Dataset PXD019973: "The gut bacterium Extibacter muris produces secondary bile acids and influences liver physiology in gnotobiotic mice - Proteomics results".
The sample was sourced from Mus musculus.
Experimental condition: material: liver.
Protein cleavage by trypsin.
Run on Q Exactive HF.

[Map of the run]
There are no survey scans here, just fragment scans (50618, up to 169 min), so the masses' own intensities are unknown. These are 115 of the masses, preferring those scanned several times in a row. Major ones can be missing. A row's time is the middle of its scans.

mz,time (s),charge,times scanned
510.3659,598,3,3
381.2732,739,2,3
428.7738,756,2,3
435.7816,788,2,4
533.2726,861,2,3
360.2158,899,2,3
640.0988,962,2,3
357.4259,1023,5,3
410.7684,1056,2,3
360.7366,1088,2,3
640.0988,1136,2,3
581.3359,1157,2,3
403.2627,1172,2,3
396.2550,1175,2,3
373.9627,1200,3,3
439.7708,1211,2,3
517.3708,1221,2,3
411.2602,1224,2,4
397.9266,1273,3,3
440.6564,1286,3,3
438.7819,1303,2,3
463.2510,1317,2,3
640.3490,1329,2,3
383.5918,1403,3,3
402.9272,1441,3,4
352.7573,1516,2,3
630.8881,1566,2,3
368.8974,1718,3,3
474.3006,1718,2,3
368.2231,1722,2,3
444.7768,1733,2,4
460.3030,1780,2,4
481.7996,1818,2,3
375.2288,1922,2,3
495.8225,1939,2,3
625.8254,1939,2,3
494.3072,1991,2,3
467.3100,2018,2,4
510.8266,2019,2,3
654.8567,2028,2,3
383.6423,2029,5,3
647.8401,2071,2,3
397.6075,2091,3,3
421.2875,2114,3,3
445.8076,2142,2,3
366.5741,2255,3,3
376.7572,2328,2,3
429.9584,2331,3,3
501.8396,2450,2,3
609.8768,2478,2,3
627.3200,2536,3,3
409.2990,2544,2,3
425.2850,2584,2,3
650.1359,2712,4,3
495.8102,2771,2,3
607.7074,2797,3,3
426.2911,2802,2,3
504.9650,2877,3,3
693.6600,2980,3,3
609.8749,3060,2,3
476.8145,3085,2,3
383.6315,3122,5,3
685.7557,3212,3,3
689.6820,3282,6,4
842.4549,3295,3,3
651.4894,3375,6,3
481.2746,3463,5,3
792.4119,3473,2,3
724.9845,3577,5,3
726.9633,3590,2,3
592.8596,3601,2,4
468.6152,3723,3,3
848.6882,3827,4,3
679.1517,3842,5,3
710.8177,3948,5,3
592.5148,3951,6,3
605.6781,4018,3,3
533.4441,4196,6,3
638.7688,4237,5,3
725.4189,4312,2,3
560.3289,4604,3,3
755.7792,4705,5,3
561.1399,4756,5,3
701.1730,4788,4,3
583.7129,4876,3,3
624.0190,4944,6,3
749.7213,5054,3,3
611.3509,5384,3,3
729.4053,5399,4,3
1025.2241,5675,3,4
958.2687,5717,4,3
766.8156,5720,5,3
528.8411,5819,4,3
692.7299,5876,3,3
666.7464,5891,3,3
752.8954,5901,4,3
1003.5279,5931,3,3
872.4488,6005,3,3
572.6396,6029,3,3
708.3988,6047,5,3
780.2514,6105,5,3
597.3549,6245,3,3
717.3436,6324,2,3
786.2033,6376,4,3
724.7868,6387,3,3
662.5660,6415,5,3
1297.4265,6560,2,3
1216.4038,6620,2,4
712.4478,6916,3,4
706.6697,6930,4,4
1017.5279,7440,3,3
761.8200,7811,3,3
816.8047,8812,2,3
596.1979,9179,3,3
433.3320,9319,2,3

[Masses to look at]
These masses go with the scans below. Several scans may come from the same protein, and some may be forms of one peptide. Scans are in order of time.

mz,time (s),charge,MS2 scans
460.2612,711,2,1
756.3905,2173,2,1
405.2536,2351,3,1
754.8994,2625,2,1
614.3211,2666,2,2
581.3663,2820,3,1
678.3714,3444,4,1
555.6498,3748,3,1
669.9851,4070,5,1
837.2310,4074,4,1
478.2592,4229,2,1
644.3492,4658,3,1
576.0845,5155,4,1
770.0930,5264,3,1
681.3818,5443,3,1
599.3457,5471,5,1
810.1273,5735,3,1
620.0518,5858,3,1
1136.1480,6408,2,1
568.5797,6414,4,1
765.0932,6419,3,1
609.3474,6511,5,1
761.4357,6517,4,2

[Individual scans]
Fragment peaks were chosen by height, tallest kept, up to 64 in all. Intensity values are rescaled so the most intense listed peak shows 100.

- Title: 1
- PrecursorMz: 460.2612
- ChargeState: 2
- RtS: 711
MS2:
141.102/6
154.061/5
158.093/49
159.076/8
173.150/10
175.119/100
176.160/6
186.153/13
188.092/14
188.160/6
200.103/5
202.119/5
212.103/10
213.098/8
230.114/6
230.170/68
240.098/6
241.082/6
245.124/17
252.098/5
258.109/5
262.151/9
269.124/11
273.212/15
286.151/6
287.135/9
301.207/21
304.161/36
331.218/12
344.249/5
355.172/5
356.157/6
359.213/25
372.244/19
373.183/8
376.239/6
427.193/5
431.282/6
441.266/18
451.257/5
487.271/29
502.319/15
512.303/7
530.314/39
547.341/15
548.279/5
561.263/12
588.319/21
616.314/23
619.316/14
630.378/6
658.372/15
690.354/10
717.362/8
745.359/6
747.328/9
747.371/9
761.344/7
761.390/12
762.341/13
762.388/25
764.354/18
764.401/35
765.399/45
Top candidate: [+229.1629]-AASAQSR
Confidence: 95%
Protein: 3-ketoacyl-CoA thiolase B, peroxisomal (Acaa1b, Q8VCH0) (or a close relative)
Peak annotations: 175.119 is y(1) | 230.170 is intact tag | 158.093 is y(1)-NH3 | 530.314 is b(4) | 301.207 is b(1) | 372.244 is b(2) | 441.266 is b(3)-H2O | 245.124 is y(2)-NH3 | 502.319 is a(4) | 273.212 is a(1) | 658.372 is b(5) | 619.316 is y(6) | 269.124 is internal SAQ-H2O | 212.103 is internal ASA-H2O | 287.135 is internal SAQ | 262.151 is y(2) | 373.183 is y(3)-NH3 | 512.303 is b(4)-H2O | 431.282 is a(3) | 630.378 is a(5) | 230.114 is internal ASA | 451.257 is parent-H2O(2+) | 548.279 is y(5) | 344.249 is a(2)

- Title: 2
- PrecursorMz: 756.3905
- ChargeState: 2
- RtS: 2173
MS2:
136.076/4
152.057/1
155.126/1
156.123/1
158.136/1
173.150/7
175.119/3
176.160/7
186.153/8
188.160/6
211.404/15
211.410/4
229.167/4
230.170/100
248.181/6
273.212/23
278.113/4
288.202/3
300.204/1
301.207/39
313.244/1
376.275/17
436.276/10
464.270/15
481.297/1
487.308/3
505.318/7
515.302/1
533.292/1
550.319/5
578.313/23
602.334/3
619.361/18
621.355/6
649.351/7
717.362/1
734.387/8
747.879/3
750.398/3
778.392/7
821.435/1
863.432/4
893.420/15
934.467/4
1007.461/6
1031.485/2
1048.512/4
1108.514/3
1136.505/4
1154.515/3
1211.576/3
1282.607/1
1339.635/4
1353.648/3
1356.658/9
Top candidate: [+229.1629]-AYNAEDNEK[+229.1629]
Confidence: 99%
Protein: CXXC motif containing zinc binding protein (Czib, Q8BHG2)
Peak annotations: 230.170 is intact tag | 301.207 is b(1) | 273.212 is a(1) | 578.313 is b(3) | 619.361 is y(3) | 376.275 is y(1) | 464.270 is b(2) | 893.420 is b(6) | 436.276 is a(2) | 734.387 is y(4) | 505.318 is y(2) | 778.392 is b(5) | 649.351 is b(4) | 1007.461 is b(7) | 621.355 is a(4) | 550.319 is a(3) | 136.076 is Y immonium | 863.432 is y(5) | 934.467 is y(6) | 1048.512 is y(7) | 1136.505 is b(8) | 278.113 is internal YN | 747.879 is parent-NH3(2+) | 1211.576 is y(8) | 602.334 is y(3)-NH3 | 750.398 is a(5) | 487.308 is y(2)-H2O | 1108.514 is a(8) | 1031.485 is y(7)-NH3 | 717.362 is y(4)-NH3

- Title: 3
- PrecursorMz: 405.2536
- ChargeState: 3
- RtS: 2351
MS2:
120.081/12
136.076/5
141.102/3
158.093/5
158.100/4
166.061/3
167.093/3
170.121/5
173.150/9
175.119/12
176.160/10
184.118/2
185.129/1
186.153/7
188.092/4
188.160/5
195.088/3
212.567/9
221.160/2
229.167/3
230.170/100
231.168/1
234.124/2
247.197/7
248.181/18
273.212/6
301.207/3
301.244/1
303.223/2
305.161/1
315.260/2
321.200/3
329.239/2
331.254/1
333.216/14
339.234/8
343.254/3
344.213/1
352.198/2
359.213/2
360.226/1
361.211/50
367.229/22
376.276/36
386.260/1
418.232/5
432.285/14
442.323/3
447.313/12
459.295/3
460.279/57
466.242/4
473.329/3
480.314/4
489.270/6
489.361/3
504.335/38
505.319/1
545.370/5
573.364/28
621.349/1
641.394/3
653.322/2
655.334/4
Top candidate: [+229.1629]-MVLHGAK[+229.1629]
Confidence: 99%
Protein: ER membrane protein complex subunit 8 (Emc8, O70378)
Peak annotations: 230.170 is intact tag | 460.279 is b(2) | 361.211 is b(1) | 504.335 is y(3) | 376.276 is y(1) | 573.364 is b(3) | 432.285 is a(2) | 333.216 is a(1) | 447.313 is y(2) | 545.370 is a(3) | 195.088 is internal HG | 321.200 is y(4)(2+) | 167.093 is internal HG-CO | 641.394 is y(4)

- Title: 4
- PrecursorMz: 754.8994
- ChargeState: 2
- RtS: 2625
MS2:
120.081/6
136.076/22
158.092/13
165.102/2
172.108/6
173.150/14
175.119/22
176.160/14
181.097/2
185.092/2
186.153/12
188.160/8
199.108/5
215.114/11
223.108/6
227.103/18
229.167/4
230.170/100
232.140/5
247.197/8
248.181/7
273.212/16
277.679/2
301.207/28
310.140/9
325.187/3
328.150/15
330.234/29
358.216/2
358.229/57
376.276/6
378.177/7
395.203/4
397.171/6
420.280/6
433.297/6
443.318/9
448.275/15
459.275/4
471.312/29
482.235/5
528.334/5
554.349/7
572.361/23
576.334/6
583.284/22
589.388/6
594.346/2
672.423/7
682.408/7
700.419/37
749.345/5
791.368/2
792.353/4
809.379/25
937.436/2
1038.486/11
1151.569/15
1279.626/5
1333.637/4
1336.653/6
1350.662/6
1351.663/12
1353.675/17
Top candidate: [+229.1629]-QLTQPETSYGR
Confidence: 99%
Protein: Drebrin-like protein (Dbnl, Q62418)
Peak annotations: 230.170 is intact tag | 358.229 is b(1) | 700.419 is b(4) | 330.234 is a(1) | 471.312 is b(2) | 809.379 is y(7) | 572.361 is b(3) | 583.284 is y(5) | 175.119 is y(1) | 136.076 is Y immonium | 227.103 is internal PE | 328.150 is internal PET | 1151.569 is y(10) | 158.092 is y(1)-NH3 | 1038.486 is y(9) | 215.114 is y(2)-NH3 | 310.140 is internal PET-H2O | 443.318 is a(2) | 378.177 is y(3)-NH3 | 682.408 is b(4)-H2O | 554.349 is b(3)-H2O | 672.423 is a(4) | 482.235 is y(4) | 199.108 is internal PE-CO | 232.140 is y(2) | 395.203 is y(3) | 792.353 is y(7)-NH3 | 791.368 is y(7)-H2O | 937.436 is y(8)

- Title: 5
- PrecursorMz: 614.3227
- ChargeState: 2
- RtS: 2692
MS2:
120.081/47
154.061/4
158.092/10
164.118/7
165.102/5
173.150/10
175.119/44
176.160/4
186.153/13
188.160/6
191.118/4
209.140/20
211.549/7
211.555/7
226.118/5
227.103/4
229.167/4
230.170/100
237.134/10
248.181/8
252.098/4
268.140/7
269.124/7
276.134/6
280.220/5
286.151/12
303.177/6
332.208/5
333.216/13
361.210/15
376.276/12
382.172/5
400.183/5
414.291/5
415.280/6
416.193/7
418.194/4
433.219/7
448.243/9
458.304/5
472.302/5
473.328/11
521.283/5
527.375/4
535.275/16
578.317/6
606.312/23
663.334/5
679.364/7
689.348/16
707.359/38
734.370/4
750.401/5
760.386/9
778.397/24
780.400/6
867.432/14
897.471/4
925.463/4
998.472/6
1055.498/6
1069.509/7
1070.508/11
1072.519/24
Top candidate: [+229.1629]-MSSATAFQR
Confidence: 99%
Protein: Microsomal glutathione S-transferase 1 (Mgst1, Q91VS7)
Peak annotations: 230.170 is intact tag | 120.081 is F immonium | 175.119 is y(1) | 707.359 is b(5) | 778.397 is b(6) | 606.312 is b(4) | 689.348 is b(5)-H2O | 535.275 is b(3) | 361.210 is b(1) | 867.432 is y(8) | 333.216 is a(1) | 286.151 is y(2)-NH3 | 158.092 is y(1)-NH3 | 448.243 is b(2) | 760.386 is b(6)-H2O | 433.219 is y(3)-NH3 | 679.364 is a(5) | 578.317 is a(4) | 276.134 is internal FQ | 303.177 is y(2) | 780.400 is y(7) | 750.401 is a(6) | 521.283 is y(4) | 925.463 is b(7) | 897.471 is a(7)

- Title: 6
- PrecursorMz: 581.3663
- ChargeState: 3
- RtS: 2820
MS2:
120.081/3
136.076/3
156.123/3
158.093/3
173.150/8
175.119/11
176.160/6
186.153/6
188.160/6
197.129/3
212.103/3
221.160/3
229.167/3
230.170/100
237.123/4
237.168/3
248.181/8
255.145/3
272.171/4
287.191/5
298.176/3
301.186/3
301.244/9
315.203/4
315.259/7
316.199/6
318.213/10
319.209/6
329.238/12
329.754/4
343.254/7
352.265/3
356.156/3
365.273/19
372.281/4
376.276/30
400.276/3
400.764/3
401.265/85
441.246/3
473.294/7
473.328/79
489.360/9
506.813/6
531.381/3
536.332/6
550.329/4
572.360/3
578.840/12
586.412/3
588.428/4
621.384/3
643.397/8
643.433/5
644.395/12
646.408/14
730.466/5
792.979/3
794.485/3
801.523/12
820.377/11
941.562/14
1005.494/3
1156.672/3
Top candidate: [+229.1629]-VK[+229.1629]DPNSGLPK[+229.1629]
Confidence: 99%
Protein: Drebrin-like protein (Dbnl, Q62418)
Peak annotations: 230.170 is intact tag | 401.265 is b(3)(2+) | 473.328 is y(2) | 376.276 is y(1) | 941.562 is y(7) | 329.238 is b(1) | 801.523 is b(3) | 578.840 is b(7)(2+) | 301.244 is a(1) | 473.294 is internal K[+229.1629]D | 506.813 is b(5)(2+) | 643.433 is y(4) | 730.466 is y(5) | 550.329 is b(6)(2+) | 212.103 is internal PN | 237.168 is y(2)(2+) | 356.156 is internal PNSG | 1156.672 is b(7) | 586.412 is y(3)

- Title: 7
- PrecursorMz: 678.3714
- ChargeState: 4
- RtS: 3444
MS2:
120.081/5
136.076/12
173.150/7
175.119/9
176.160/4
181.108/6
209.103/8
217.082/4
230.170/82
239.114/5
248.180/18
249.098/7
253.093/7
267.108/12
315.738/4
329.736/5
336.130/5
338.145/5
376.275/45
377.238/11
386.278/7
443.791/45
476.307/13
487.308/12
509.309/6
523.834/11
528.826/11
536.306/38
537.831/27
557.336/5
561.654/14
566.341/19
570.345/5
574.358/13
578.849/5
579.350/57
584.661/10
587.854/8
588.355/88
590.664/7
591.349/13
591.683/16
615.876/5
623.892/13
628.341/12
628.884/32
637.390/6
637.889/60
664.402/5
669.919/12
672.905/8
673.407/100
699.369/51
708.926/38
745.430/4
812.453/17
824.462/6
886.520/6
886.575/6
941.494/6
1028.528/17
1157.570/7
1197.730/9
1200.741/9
Top candidate: [+229.1629]-K[+229.1629]ALDSTTVAAHESEIYC[+57.0215]K[+229.1629]
Confidence: 99%
Protein: Cysteine and glycine-rich protein 3 (Csrp3, P50462)
Peak annotations: 673.407 is b(9)(2+) | 588.355 is b(7)(2+) | 230.170 is intact tag | 637.889 is b(8)(2+) | 579.350 is b(7)-H2O(2+) | 699.369 is y(3) | 443.791 is b(4)(2+) | 376.275 is y(1) | 536.306 is y(2) | 708.926 is b(10)(2+) | 628.884 is b(8)-H2O(2+) | 537.831 is b(6)(2+) | 1028.528 is y(6) | 812.453 is y(4) | 561.654 is b(12)(3+) | 267.108 is internal HE | 487.308 is b(5)(2+) | 136.076 is Y immonium | 528.826 is b(6)-H2O(2+) | 209.103 is internal AH | 1157.570 is y(7) | 386.278 is b(3)(2+) | 249.098 is internal HE-H2O | 590.664 is b(13)(3+) | 886.575 is b(4) | 941.494 is y(5) | 181.108 is internal AH-CO | 338.145 is internal AHE | 329.736 is b(2)(2+) | 664.402 is b(9)-H2O(2+) | 239.114 is internal HE-CO | 217.082 is internal ES

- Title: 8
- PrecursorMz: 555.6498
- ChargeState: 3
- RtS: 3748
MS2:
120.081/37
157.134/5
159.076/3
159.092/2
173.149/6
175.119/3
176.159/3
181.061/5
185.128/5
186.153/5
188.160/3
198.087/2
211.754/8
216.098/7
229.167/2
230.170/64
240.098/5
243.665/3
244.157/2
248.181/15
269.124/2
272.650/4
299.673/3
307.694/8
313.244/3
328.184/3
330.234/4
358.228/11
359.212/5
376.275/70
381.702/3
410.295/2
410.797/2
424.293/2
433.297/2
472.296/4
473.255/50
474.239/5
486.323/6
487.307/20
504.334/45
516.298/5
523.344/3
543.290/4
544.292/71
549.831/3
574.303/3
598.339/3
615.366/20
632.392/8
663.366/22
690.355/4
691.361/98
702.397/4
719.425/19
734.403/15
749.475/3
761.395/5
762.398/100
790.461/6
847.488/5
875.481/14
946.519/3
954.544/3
Top candidate: [+229.1629]-QDAFALASQQK[+229.1629]
Confidence: 99%
Protein: 3-ketoacyl-CoA thiolase B, peroxisomal (Acaa1b, Q8VCH0)
Peak annotations: 762.398 is b(5) | 691.361 is b(4) | 544.292 is b(3) | 376.275 is y(1) | 230.170 is intact tag | 473.255 is b(2) | 504.334 is y(2) | 120.081 is F immonium | 663.366 is a(4) | 487.307 is y(2)-NH3 | 615.366 is y(3)-NH3 | 719.425 is y(4) | 734.403 is a(5) | 875.481 is b(6) | 358.228 is b(1) | 632.392 is y(3) | 216.098 is internal SQ | 486.323 is y(2)-H2O | 790.461 is y(5) | 157.134 is internal AL-CO | 185.128 is internal AL | 516.298 is a(3) | 847.488 is a(6) | 702.397 is y(4)-NH3 | 330.234 is a(1) | 946.519 is b(7) | 159.076 is internal AS | 198.087 is internal SQ-H2O | 244.157 is y(2)-NH3(2+)

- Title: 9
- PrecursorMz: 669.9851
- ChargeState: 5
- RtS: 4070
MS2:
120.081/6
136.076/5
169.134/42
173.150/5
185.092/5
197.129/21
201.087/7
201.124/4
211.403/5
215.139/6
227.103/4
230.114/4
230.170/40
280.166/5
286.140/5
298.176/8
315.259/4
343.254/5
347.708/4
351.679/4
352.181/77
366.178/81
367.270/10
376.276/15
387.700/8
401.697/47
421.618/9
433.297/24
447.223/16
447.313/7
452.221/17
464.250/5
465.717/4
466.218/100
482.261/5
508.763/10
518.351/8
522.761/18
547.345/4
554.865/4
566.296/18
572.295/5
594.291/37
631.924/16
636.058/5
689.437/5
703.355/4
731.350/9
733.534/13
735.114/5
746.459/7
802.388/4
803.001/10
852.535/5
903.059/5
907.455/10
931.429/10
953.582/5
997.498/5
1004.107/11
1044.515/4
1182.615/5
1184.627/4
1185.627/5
Top candidate: [+229.1629]-GC[+57.0215]FHAEIVPVTTTVLNDK[+229.1629]GDK[+229.1629]K[+229.1629]
Confidence: 99%
Protein: 3-ketoacyl-CoA thiolase B, peroxisomal (Acaa1b, Q8VCH0)
Peak annotations: 466.218 is b(6)(2+) | 366.178 is b(4)(2+) | 401.697 is b(5)(2+) | 169.134 is internal VP-CO | 230.170 is intact tag | 594.291 is b(3) | 197.129 is internal VP | 566.296 is a(3) | 522.761 is b(7)(2+) | 447.223 is b(2) | 631.924 is y(5)(2+) | 376.276 is y(1) | 733.534 is y(2) | 1004.107 is y(12)(2+) | 931.429 is b(6) | 803.001 is y(8)(2+) | 367.270 is y(2)(2+) | 731.350 is b(4) | 421.618 is y(5)(3+) | 298.176 is internal PVT | 746.459 is y(7)(2+) | 201.087 is internal AE | 120.081 is F immonium | 903.059 is y(10)(2+) | 572.295 is b(8)(2+) | 953.582 is y(11)(2+) | 735.114 is y(14)(3+) | 689.437 is y(6)(2+) | 636.058 is y(11)(3+) | 280.166 is internal PVT-H2O | 852.535 is y(9)(2+) | 703.355 is a(4) | 201.124 is internal VT | 1044.515 is b(7) | 802.388 is b(5)

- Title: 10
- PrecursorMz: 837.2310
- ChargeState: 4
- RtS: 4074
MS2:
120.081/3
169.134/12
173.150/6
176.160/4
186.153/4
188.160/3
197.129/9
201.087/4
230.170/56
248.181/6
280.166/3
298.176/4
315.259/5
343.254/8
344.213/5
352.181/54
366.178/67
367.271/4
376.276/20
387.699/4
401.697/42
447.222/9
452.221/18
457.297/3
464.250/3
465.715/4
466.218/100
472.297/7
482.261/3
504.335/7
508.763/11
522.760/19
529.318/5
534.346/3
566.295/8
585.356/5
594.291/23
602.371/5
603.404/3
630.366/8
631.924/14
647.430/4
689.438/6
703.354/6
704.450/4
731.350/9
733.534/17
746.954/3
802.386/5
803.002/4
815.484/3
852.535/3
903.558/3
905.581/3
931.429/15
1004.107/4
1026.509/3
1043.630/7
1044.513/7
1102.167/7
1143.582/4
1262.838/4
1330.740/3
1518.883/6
Same neutral mass as scan 9, at another charge and at about the same time. The peaks in common include scan 9's y(1), y(2), y(2)(2+), y(5)(2+), y(6)(2+), y(8)(2+), y(9)(2+) and y(12)(2+).
Top candidate: [+229.1629]-GC[+57.0215]FHAEIVPVTTTVLNDK[+229.1629]GDK[+229.1629]K[+229.1629]
Confidence: 99%
Protein: 3-ketoacyl-CoA thiolase B, peroxisomal (Acaa1b, Q8VCH0)
Peak annotations: 466.218 is b(6)(2+) | 366.178 is b(4)(2+) | 230.170 is intact tag | 401.697 is b(5)(2+) | 594.291 is b(3) | 376.276 is y(1) | 522.760 is b(7)(2+) | 733.534 is y(2) | 931.429 is b(6) | 631.924 is y(5)(2+) | 169.134 is internal VP-CO | 731.350 is b(4) | 447.222 is b(2) | 197.129 is internal VP | 566.295 is a(3) | 1044.513 is b(7) | 1102.167 is y(14)(2+) | 689.438 is y(6)(2+) | 703.354 is a(4) | 602.371 is y(10)(3+) | 802.386 is b(5) | 1143.582 is b(8) | 298.176 is internal PVT | 803.002 is y(8)(2+) | 201.087 is internal AE | 367.271 is y(2)(2+) | 1004.107 is y(12)(2+) | 1262.838 is y(5) | 280.166 is internal PVT-H2O | 905.581 is y(4) | 1026.509 is b(7)-H2O | 120.081 is F immonium | 852.535 is y(9)(2+)

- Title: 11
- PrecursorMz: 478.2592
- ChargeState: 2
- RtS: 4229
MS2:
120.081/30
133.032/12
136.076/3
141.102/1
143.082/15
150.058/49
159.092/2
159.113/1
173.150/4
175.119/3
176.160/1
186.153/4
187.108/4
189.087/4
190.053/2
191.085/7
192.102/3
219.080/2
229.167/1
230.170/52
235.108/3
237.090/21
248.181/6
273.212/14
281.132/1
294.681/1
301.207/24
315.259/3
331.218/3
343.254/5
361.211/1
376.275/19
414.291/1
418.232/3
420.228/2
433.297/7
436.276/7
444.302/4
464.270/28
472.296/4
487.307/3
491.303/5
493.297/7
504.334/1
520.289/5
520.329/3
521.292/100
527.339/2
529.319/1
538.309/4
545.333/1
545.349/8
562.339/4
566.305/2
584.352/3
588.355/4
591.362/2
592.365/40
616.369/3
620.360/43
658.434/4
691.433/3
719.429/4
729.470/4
Top candidate: [+229.1629]-AYGVVSM
Confidence: 98%
Protein: 3-ketoacyl-CoA thiolase B, peroxisomal (Acaa1b, Q8VCH0) (or a close relative)
Peak annotations: 521.292 is b(3) | 230.170 is intact tag | 150.058 is y(1) | 620.360 is b(4) | 592.365 is a(4) | 464.270 is b(2) | 301.207 is b(1) | 237.090 is y(2) | 273.212 is a(1) | 493.297 is a(3) | 436.276 is a(2) | 719.429 is b(5) | 187.108 is internal VS | 691.433 is a(5) | 136.076 is Y immonium | 219.080 is y(2)-H2O | 159.113 is internal VS-CO

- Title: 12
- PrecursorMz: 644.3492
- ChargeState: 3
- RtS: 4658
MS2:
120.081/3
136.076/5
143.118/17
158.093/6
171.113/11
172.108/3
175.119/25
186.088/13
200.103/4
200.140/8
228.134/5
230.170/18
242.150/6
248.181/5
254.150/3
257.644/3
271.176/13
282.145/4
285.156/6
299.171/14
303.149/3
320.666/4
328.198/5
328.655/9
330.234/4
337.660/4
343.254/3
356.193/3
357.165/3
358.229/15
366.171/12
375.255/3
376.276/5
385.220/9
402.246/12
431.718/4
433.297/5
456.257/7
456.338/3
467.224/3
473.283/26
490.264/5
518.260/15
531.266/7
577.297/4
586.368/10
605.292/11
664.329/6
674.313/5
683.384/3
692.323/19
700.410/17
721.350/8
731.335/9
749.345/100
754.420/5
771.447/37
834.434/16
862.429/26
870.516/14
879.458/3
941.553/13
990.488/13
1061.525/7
Top candidate: [+229.1629]-QC[+57.0215]SSGLQAVANIAGGIR
Confidence: 99%
Protein: 3-ketoacyl-CoA thiolase B, peroxisomal (Acaa1b, Q8VCH0) (or a close relative)
Peak annotations: 749.345 is b(5) | 771.447 is y(8) | 862.429 is b(6) | 473.283 is y(5) | 175.119 is y(1) | 692.323 is b(4) | 230.170 is intact tag | 700.410 is y(7) | 143.118 is internal GL-CO | 834.434 is a(6) | 518.260 is b(2) | 358.229 is b(1) | 870.516 is y(9) | 299.171 is internal GLQ | 271.176 is y(2)-NH3 | 186.088 is internal AN | 990.488 is b(7) | 941.553 is y(10) | 402.246 is y(4) | 605.292 is b(3) | 171.113 is internal GL | 586.368 is y(6) | 385.220 is y(4)-NH3 | 731.335 is b(5)-H2O | 721.350 is a(5) | 200.140 is internal NI-CO | 456.257 is y(5)-NH3 | 1061.525 is b(8) | 158.093 is y(1)-NH3 | 664.329 is a(4) | 285.156 is internal VAN | 242.150 is internal LQ | 754.420 is y(8)-NH3 | 228.134 is internal NI | 674.313 is b(4)-H2O | 328.198 is y(3)-NH3 | 490.264 is a(2) | 577.297 is a(3) | 330.234 is a(1) | 200.103 is internal QA | 683.384 is y(7)-NH3 | 172.108 is internal QA-CO | 356.193 is internal AVAN

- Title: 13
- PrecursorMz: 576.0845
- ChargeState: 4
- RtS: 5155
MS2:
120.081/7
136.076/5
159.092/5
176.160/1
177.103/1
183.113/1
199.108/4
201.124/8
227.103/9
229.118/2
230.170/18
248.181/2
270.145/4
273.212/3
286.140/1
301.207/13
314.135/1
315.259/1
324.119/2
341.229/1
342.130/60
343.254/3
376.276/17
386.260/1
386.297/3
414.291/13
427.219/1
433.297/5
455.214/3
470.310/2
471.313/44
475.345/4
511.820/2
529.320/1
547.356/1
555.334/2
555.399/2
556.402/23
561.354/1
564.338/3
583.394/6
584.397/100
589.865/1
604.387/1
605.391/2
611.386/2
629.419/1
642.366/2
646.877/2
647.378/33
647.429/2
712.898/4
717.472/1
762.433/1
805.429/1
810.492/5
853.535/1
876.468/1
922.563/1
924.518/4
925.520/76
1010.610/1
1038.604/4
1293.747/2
Top candidate: [+229.1629]-LNRLPAAGVGDMVMATVK[+229.1629]
Confidence: 90%
Protein: Large ribosomal subunit protein uL14 (Rpl23, P62830)
Peak annotations: 647.378 is b(11)(2+) | 230.170 is intact tag | 376.276 is y(1) | 475.345 is y(2) | 712.898 is b(12)(2+) | 343.254 is b(1) | 1293.747 is b(11) | 647.429 is y(4) | 511.820 is b(8)(2+) | 561.354 is b(9)(2+) | 589.865 is b(10)(2+) | 315.259 is a(1) | 629.419 is y(4)-H2O | 762.433 is b(13)(2+)

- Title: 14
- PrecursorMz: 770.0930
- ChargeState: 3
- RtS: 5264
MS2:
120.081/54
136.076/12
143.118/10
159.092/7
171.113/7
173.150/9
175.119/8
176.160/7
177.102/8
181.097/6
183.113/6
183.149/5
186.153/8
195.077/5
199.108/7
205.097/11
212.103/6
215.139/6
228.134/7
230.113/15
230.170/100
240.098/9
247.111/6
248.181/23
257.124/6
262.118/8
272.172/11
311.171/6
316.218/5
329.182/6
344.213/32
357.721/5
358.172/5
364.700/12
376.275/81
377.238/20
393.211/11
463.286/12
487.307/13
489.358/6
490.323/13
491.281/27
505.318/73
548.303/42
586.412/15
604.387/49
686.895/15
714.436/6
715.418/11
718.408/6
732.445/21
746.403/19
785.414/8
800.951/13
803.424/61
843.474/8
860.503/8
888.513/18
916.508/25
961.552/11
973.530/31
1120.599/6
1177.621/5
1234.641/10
Top candidate: [+229.1629]-NFGPTGIGFGGLTQQVEK[+229.1629]
Confidence: 99%
Protein: Cysteine and glycine-rich protein 3 (Csrp3, P50462)
Peak annotations: 230.170 is intact tag | 376.275 is y(1) | 505.318 is y(2) | 803.424 is b(6) | 120.081 is F immonium | 604.387 is y(3) | 548.303 is b(3) | 344.213 is b(1) | 973.530 is b(8) | 491.281 is b(2) | 916.508 is b(7) | 732.445 is y(4) | 746.403 is b(5) | 888.513 is a(7) | 230.113 is internal TQ | 487.307 is y(2)-H2O | 463.286 is a(2) | 961.552 is y(6) | 205.097 is internal FG | 715.418 is y(4)-NH3 | 143.118 is internal GI-CO | 1234.641 is b(11) | 860.503 is y(5) | 262.118 is internal GFG | 785.414 is b(6)-H2O | 177.102 is internal FG-CO | 843.474 is y(5)-NH3 | 171.113 is internal GI | 228.134 is internal QV | 199.108 is internal PT | 718.408 is a(5) | 329.182 is internal TGIG | 181.097 is internal PT-H2O | 714.436 is y(4)-H2O | 212.103 is internal TQ-H2O | 257.124 is internal QQ | 215.139 is internal LT | 1120.599 is b(9) | 357.721 is y(4)-H2O(2+) | 316.218 is a(1) | 358.172 is internal TQQ | 1177.621 is b(10)

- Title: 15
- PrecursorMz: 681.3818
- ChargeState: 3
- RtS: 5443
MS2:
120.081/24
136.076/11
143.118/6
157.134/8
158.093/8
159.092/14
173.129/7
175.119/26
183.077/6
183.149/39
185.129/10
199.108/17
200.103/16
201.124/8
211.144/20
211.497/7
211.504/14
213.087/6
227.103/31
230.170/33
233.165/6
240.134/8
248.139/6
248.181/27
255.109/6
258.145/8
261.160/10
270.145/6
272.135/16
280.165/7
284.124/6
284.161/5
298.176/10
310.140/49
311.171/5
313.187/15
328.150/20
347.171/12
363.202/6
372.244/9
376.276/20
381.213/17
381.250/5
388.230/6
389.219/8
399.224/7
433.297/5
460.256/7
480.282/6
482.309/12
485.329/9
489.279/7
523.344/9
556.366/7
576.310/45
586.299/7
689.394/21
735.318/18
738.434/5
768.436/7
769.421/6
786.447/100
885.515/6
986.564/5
Top candidate: IAQFLSGIPETVPLSTVNR
Confidence: 99%
Protein: 3-ketoacyl-CoA thiolase B, peroxisomal (Acaa1b, Q8VCH0) (or a close relative)
Peak annotations: 786.447 is y(7) | 310.140 is internal PET-H2O | 576.310 is y(5) | 175.119 is y(1) | 120.081 is F immonium | 689.394 is y(6) | 328.150 is internal PET | 272.135 is y(2)-NH3 | 313.187 is b(3) | 347.171 is internal AQF | 185.129 is b(2) | 298.176 is internal TVP | 240.134 is internal LSG-H2O | 258.145 is internal LSG | 389.219 is internal QFL | 157.134 is a(2) | 158.093 is y(1)-NH3 | 399.224 is internal PLST | 460.256 is b(4) | 768.436 is y(7)-H2O | 489.279 is y(4) | 280.165 is internal TVP-H2O | 885.515 is y(8) | 388.230 is y(3) | 769.421 is y(7)-NH3 | 986.564 is y(9)

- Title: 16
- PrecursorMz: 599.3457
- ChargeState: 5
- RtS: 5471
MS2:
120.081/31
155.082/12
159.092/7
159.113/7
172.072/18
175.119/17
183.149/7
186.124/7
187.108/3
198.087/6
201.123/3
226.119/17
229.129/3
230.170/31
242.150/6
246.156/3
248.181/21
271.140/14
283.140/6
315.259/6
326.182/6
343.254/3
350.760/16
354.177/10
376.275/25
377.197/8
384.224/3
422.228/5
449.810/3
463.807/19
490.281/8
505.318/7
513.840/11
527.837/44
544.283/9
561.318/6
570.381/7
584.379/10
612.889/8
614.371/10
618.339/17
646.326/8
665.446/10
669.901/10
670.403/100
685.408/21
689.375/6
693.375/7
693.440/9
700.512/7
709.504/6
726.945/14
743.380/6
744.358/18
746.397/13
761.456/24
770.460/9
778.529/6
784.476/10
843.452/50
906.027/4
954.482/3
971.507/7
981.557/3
Top candidate: [+229.1629]-LK[+229.1629]PEQLGDISVGNVLQPGAGAIMAR
Confidence: 99%
Protein: 3-ketoacyl-CoA thiolase B, peroxisomal (Acaa1b, Q8VCH0)
Peak annotations: 670.403 is b(8)(2+) | 843.452 is y(9) | 527.837 is b(5)(2+) | 230.170 is intact tag | 761.456 is b(10)-H2O(2+) | 463.807 is b(4)(2+) | 172.072 is internal GN | 175.119 is y(1) | 226.119 is internal QP | 618.339 is y(6) | 350.760 is b(2)(2+) | 271.140 is internal VGN | 726.945 is b(9)(2+) | 746.397 is y(8) | 155.082 is internal PG | 584.379 is b(6)(2+) | 354.177 is internal QPGA | 770.460 is b(10)(2+) | 612.889 is b(7)(2+) | 490.281 is y(4) | 377.197 is y(3) | 700.512 is b(2) | 971.507 is y(10) | 159.113 is internal SV-CO | 315.259 is a(1) | 242.150 is internal QL | 689.375 is y(7) | 561.318 is y(5) | 283.140 is internal QPG | 422.228 is y(9)(2+) | 246.156 is y(2) | 229.129 is y(2)-NH3 | 954.482 is y(10)-NH3 | 187.108 is internal SV | 201.123 is internal IS | 384.224 is internal GNVL | 343.254 is b(1)

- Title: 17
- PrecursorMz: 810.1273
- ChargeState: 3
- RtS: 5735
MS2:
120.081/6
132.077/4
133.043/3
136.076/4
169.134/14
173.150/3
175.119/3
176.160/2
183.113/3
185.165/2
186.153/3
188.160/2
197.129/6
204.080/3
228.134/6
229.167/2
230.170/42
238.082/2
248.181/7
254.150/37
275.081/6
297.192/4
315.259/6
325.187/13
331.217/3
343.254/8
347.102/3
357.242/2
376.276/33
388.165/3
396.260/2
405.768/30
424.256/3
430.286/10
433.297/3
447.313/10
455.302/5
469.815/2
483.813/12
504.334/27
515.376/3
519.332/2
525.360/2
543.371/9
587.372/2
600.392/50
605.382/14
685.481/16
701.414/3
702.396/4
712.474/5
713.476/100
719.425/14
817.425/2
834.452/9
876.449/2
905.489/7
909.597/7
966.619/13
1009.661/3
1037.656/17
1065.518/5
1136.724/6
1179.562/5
Top candidate: [+229.1629]-ISLGLPVGAVINC[+57.0215]ADNTGAK[+229.1629]
Confidence: 99%
Protein: Large ribosomal subunit protein uL14 (Rpl23, P62830)
Peak annotations: 713.476 is b(5) | 600.392 is b(4) | 230.170 is intact tag | 254.150 is internal PVG | 376.276 is y(1) | 504.334 is y(3) | 1037.656 is b(9) | 685.481 is a(5) | 169.134 is internal PV-CO | 719.425 is y(5) | 605.382 is y(4) | 325.187 is internal PVGA | 966.619 is b(8) | 447.313 is y(2) | 430.286 is b(2) | 543.371 is b(3) | 834.452 is y(6) | 343.254 is b(1) | 905.489 is y(7) | 909.597 is b(7) | 197.129 is internal PV | 228.134 is internal IN | 275.081 is internal NC[+57.0215] | 315.259 is a(1) | 1136.724 is b(10) | 1179.562 is y(9) | 1065.518 is y(8) | 702.396 is y(5)-NH3 | 1009.661 is a(9) | 701.414 is y(5)-H2O | 515.376 is a(3) | 347.102 is internal C[+57.0215]AD | 424.256 is internal PVGAV | 133.043 is C(cam) immonium | 388.165 is internal INC[+57.0215] | 525.360 is b(3)-H2O | 587.372 is y(4)-H2O | 817.425 is y(6)-NH3

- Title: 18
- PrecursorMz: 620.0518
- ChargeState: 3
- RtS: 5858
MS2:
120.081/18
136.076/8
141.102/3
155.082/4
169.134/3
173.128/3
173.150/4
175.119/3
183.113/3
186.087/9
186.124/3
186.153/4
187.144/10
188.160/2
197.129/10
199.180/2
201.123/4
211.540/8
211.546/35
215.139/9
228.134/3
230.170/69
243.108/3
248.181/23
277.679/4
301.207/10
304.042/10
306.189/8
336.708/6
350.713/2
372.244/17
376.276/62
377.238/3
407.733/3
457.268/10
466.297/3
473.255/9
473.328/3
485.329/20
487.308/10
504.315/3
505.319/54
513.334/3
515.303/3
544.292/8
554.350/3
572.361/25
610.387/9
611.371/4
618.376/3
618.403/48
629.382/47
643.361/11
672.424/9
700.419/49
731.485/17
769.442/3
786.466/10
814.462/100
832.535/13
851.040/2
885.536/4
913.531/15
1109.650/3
Top candidate: [+229.1629]-AALSGANVLTLIEK[+229.1629]
Confidence: 99%
Protein: Prolow-density lipoprotein receptor-related protein 1 (Lrp1, Q91ZX7)
Peak annotations: 814.462 is b(7) | 230.170 is intact tag | 376.276 is y(1) | 505.319 is y(2) | 700.419 is b(6) | 618.403 is y(3) | 629.382 is b(5) | 572.361 is b(4) | 485.329 is b(3) | 731.485 is y(4) | 372.244 is b(2) | 913.531 is b(8) | 832.535 is y(5) | 487.308 is y(2)-H2O | 786.466 is a(7) | 197.129 is internal LT-H2O | 187.144 is internal LT-CO | 301.207 is b(1) | 457.268 is internal TLIE | 672.424 is a(6) | 215.139 is internal LT | 186.087 is internal AN | 611.371 is b(5)-H2O | 201.123 is internal LS | 885.536 is a(8) | 173.128 is internal LS-CO | 554.350 is b(4)-H2O | 183.113 is internal LS-H2O | 1109.650 is b(10)-H2O | 243.108 is internal GAN

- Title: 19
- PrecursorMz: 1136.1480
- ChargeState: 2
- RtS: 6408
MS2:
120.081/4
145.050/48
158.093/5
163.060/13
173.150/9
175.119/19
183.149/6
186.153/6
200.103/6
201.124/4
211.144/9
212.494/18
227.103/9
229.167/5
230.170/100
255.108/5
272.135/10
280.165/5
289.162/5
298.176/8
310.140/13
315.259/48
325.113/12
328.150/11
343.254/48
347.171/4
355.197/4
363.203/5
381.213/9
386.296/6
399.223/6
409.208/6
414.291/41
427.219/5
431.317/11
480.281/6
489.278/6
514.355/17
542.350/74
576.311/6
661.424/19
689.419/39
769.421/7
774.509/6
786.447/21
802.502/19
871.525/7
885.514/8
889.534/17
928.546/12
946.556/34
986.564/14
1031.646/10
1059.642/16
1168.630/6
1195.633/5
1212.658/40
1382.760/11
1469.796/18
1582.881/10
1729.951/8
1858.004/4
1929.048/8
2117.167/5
Relative to scan 15, the neutral mass is about 229.16 Da heavier. Shared peaks include scan 15's y(1), y(4), y(5), y(7), y(8) and y(9). Shifted by that mass: that scan's b(2) to 414.291, b(3) to 542.350, b(4) to 689.419.
Top candidate: [+229.1629]-IAQFLSGIPETVPLSTVNR
Confidence: 99%
Protein: 3-ketoacyl-CoA thiolase B, peroxisomal (Acaa1b, Q8VCH0) (or a close relative)
Peak annotations: 230.170 is intact tag | 542.350 is b(3) | 315.259 is a(1) | 343.254 is b(1) | 414.291 is b(2) | 1212.658 is y(11) | 689.419 is b(4) | 946.556 is b(7) | 786.447 is y(7) | 661.424 is a(4) | 175.119 is y(1) | 802.502 is b(5) | 1469.796 is y(14) | 889.534 is b(6) | 514.355 is a(3) | 1059.642 is b(8) | 986.564 is y(9) | 310.140 is internal PET-H2O | 928.546 is b(7)-H2O | 328.150 is internal PET | 1382.760 is y(13) | 272.135 is y(2)-NH3 | 1031.646 is a(8) | 227.103 is internal PE | 211.144 is internal IP | 1929.048 is y(18) | 298.176 is internal TVP | 885.514 is y(8) | 1729.951 is y(16) | 871.525 is b(6)-H2O | 769.421 is y(7)-NH3 | 200.103 is internal AQ | 774.509 is a(5) | 183.149 is internal IP-CO | 386.296 is a(2) | 576.311 is y(5) | 489.278 is y(4) | 399.223 is internal PLST | 427.219 is internal PETV | 158.093 is y(1)-NH3 | 289.162 is y(2) | 280.165 is internal TVP-H2O | 1195.633 is y(11)-NH3 | 120.081 is F immonium | 201.124 is internal LS | 347.171 is internal AQF | 1858.004 is y(17) | 355.197 is internal SGIP

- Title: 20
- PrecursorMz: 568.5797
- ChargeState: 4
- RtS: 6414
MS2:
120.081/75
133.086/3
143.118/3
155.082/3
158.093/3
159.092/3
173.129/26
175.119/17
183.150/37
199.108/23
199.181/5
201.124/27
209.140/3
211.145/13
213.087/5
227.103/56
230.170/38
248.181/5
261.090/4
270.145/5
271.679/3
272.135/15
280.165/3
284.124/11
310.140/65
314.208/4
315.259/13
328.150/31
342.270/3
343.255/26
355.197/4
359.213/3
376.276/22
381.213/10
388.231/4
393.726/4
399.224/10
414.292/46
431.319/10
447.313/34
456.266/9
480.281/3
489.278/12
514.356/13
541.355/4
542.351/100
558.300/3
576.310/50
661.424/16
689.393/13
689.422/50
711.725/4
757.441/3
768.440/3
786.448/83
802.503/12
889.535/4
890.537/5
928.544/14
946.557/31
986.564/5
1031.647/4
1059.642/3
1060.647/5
The same neutral mass as scan 19, in a different charge state and at about the same time. Recurring here: that scan's b(6), b(7), b(8), y(1), y(4), y(5), y(7) and y(9).
Top candidate: [+229.1629]-IAQFLSGIPETVPLSTVNR
Confidence: 99%
Protein: 3-ketoacyl-CoA thiolase B, peroxisomal (Acaa1b, Q8VCH0) (or a close relative)
Peak annotations: 542.351 is b(3) | 786.448 is y(7) | 120.081 is F immonium | 310.140 is internal PET-H2O | 227.103 is internal PE | 689.422 is b(4) | 576.310 is y(5) | 414.292 is b(2) | 230.170 is intact tag | 183.150 is internal IP-CO | 946.557 is b(7) | 328.150 is internal PET | 201.124 is internal LS | 173.129 is internal LS-CO | 343.255 is b(1) | 199.108 is internal PE-CO | 175.119 is y(1) | 661.424 is a(4) | 272.135 is y(2)-NH3 | 928.544 is b(7)-H2O | 315.259 is a(1) | 211.145 is internal IP | 514.356 is a(3) | 689.393 is y(6) | 489.278 is y(4) | 802.503 is b(5) | 399.224 is internal PLST | 986.564 is y(9) | 889.535 is b(6) | 355.197 is internal SGIP | 393.726 is y(7)(2+) | 1031.647 is a(8) | 388.231 is y(3) | 1059.642 is b(8) | 768.440 is y(7)-H2O | 158.093 is y(1)-NH3

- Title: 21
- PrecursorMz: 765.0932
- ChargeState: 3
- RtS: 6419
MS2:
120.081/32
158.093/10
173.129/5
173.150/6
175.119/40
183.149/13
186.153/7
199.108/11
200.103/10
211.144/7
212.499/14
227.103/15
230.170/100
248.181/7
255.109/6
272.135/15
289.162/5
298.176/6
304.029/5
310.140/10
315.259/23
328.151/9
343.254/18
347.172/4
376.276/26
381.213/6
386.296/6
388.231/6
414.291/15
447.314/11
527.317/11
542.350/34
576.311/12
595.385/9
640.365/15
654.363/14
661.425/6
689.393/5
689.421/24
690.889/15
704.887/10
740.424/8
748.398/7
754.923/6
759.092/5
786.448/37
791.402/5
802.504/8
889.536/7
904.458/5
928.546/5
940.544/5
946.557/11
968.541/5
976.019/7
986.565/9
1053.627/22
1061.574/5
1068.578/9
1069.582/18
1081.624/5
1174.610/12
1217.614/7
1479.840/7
Relative to scan 20, this peptide measures about 21.97 Da heavier. The peaks in common include that scan's b(6), b(7), y(1), y(3), y(5), y(6), y(7) and y(9).
Top candidate: [+229.1629]-IAQFLSGIPETVPLSTVNR and a sodium ion in place of a proton (+21.982 Da), position not fixed by the fragments
Confidence: 90%
Protein: 3-ketoacyl-CoA thiolase B, peroxisomal (Acaa1b, Q8VCH0) (or a close relative)
Peak annotations: 230.170 is intact tag | 175.119 is y(1) | 786.448 is y(7) | 542.350 is b(3) | 120.081 is F immonium | 689.421 is b(4) | 315.259 is a(1) | 343.254 is b(1) | 272.135 is y(2)-NH3 | 414.291 is b(2) | 183.149 is internal IP-CO | 576.311 is y(5) | 946.557 is b(7) | 200.103 is internal AQ | 158.093 is y(1)-NH3 | 986.565 is y(9) | 802.504 is b(5) | 211.144 is internal IP | 1217.614 is y(11)-NH3 | 976.019 is y(18)(2+) | 889.536 is b(6) | 386.296 is a(2) | 661.425 is a(4) | 388.231 is y(3) | 298.176 is internal TVP | 689.393 is y(6) | 289.162 is y(2) | 928.546 is b(7)-H2O | 759.092 is parent-H2O(3+) | 347.172 is internal AQF

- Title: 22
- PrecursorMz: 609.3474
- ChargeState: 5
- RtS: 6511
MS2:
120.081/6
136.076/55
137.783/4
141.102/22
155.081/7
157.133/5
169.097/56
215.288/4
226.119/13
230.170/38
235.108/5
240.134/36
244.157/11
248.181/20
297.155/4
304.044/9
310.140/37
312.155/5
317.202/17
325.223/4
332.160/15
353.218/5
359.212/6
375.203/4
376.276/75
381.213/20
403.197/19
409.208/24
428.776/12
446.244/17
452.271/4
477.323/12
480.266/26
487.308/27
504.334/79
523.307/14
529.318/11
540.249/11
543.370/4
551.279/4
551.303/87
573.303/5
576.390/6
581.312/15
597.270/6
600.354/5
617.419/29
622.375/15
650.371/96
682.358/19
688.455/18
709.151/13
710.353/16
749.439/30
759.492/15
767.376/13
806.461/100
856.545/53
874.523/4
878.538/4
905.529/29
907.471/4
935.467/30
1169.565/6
Top candidate: [+229.1629]-SYAVVGVPPDVMGIGPAYAIPAALQK[+229.1629]
Confidence: 99%
Protein: 3-ketoacyl-CoA thiolase B, peroxisomal (Acaa1b, Q8VCH0) (or a close relative)
Peak annotations: 806.461 is b(6) | 650.371 is b(4) | 551.303 is b(3) | 504.334 is y(2) | 376.276 is y(1) | 169.097 is internal PA | 136.076 is Y immonium | 856.545 is y(6) | 230.170 is intact tag | 310.140 is internal PPD | 240.134 is internal PAA | 749.439 is b(5) | 617.419 is y(3) | 905.529 is b(7) | 487.308 is y(2)-NH3 | 480.266 is b(2) | 409.208 is internal VPPD | 141.102 is internal PA-CO | 403.197 is internal PAYA | 688.455 is y(4) | 317.202 is b(1) | 332.160 is internal PAY | 759.492 is y(5) | 622.375 is a(4) | 523.307 is a(3) | 226.119 is internal GPA | 428.776 is y(6)(2+) | 244.157 is y(2)-NH3(2+) | 540.249 is internal PPDVM | 155.081 is internal GP | 597.270 is internal PPDVMG | 353.218 is internal VGVP | 312.155 is internal PDV | 235.108 is internal YA | 452.271 is a(2)

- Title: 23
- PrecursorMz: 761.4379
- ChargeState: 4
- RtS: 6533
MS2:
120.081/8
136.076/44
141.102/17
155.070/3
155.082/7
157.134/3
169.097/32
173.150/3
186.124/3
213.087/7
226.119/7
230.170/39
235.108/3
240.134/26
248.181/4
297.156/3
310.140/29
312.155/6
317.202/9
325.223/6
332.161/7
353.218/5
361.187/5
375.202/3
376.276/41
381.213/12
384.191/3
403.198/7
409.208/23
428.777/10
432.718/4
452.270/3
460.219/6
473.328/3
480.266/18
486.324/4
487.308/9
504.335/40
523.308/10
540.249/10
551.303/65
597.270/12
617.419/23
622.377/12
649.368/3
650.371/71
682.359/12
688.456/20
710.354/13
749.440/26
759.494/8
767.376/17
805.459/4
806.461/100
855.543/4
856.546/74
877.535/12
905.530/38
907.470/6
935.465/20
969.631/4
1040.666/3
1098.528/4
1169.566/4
The same neutral mass as scan 22, at another charge and at about the same time. Recurring here: scan 22's b(7), y(1), y(2), y(3), y(4), y(5), y(6) and y(6)(2+).
Top candidate: [+229.1629]-SYAVVGVPPDVMGIGPAYAIPAALQK[+229.1629]
Confidence: 90%
Protein: 3-ketoacyl-CoA thiolase B, peroxisomal (Acaa1b, Q8VCH0) (or a close relative)
Peak annotations: 806.461 is b(6) | 856.546 is y(6) | 650.371 is b(4) | 551.303 is b(3) | 136.076 is Y immonium | 376.276 is y(1) | 504.335 is y(2) | 230.170 is intact tag | 905.530 is b(7) | 169.097 is internal PA | 310.140 is internal PPD | 749.440 is b(5) | 240.134 is internal PAA | 617.419 is y(3) | 409.208 is internal VPPD | 688.456 is y(4) | 480.266 is b(2) | 141.102 is internal PA-CO | 597.270 is internal PPDVMG | 622.377 is a(4) | 877.535 is a(7) | 523.308 is a(3) | 428.777 is y(6)(2+) | 540.249 is internal PPDVM | 487.308 is y(2)-NH3 | 317.202 is b(1) | 759.494 is y(5) | 226.119 is internal GPA | 403.198 is internal PAYA | 332.161 is internal PAY | 155.082 is internal GP | 213.087 is internal PD | 312.155 is internal PDV | 353.218 is internal VGVP | 486.324 is y(2)-H2O | 969.631 is y(7) | 452.270 is a(2) | 235.108 is internal YA | 1040.666 is y(8)

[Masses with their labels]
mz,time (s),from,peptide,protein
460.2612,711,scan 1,[+229.1629]-AASAQSR,Acaa1b (or a close relative)
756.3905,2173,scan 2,[+229.1629]-AYNAEDNEK[+229.1629],Czib
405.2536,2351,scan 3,[+229.1629]-MVLHGAK[+229.1629],Emc8
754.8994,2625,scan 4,[+229.1629]-QLTQPETSYGR,Dbnl
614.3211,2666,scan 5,[+229.1629]-MSSATAFQR,Mgst1
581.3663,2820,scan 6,[+229.1629]-VK[+229.1629]DPNSGLPK[+229.1629],Dbnl
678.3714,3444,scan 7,[+229.1629]-K[+229.1629]ALDSTTVAAHESEIYC[+57.0215]K[+229.1629],Csrp3
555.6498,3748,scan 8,[+229.1629]-QDAFALASQQK[+229.1629],Acaa1b
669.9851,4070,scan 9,[+229.1629]-GC[+57.0215]FHAEIVPVTTTVLNDK[+229.1629]GDK[+229.1629]K[+229.1629],Acaa1b
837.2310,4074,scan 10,[+229.1629]-GC[+57.0215]FHAEIVPVTTTVLNDK[+229.1629]GDK[+229.1629]K[+229.1629],Acaa1b
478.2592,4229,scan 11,[+229.1629]-AYGVVSM,Acaa1b (or a close relative)
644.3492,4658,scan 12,[+229.1629]-QC[+57.0215]SSGLQAVANIAGGIR,Acaa1b (or a close relative)
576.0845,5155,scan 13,[+229.1629]-LNRLPAAGVGDMVMATVK[+229.1629],Rpl23
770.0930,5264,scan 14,[+229.1629]-NFGPTGIGFGGLTQQVEK[+229.1629],Csrp3
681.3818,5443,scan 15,IAQFLSGIPETVPLSTVNR,Acaa1b (or a close relative)
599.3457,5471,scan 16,[+229.1629]-LK[+229.1629]PEQLGDISVGNVLQPGAGAIMAR,Acaa1b
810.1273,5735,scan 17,[+229.1629]-ISLGLPVGAVINC[+57.0215]ADNTGAK[+229.1629],Rpl23
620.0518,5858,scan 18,[+229.1629]-AALSGANVLTLIEK[+229.1629],Lrp1
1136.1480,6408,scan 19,[+229.1629]-IAQFLSGIPETVPLSTVNR,Acaa1b (or a close relative)
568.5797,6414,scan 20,[+229.1629]-IAQFLSGIPETVPLSTVNR,Acaa1b (or a close relative)
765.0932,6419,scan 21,[+229.1629]-IAQFLSGIPETVPLSTVNR with a sodium ion in place of a proton (+21.982 Da) (unlocalised),Acaa1b (or a close relative)
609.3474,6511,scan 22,[+229.1629]-SYAVVGVPPDVMGIGPAYAIPAALQK[+229.1629],Acaa1b (or a close relative)
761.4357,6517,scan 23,[+229.1629]-SYAVVGVPPDVMGIGPAYAIPAALQK[+229.1629],Acaa1b (or a close relative)

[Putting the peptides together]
- Scans 1, 8, 9, 10, 11, 12, 15, 16, 19, 20, 21, 22 and 23: 8 peptides of 3-ketoacyl-CoA thiolase B, peroxisomal (Acaa1b, Q8VCH0). These scans cover residues 78-138, 199-238, 306-331 and 401-407 of its 424 residues. 5 of the peptides could also come from a close relative.
- Scans 4 and 6: 2 peptides of Drebrin-like protein (Dbnl, Q62418). These scans cover residues 69-78 and 297-307 of its 436 residues.
- Scans 7 and 14: 2 peptides of Cysteine and glycine-rich protein 3 (Csrp3, P50462). These scans cover residues 42-59 and 175-192 of its 194 residues.
- Scans 13 and 17: 2 peptides of Large ribosomal subunit protein uL14 (Rpl23, P62830). These scans cover residues 16-35 and 49-66 of its 140 residues.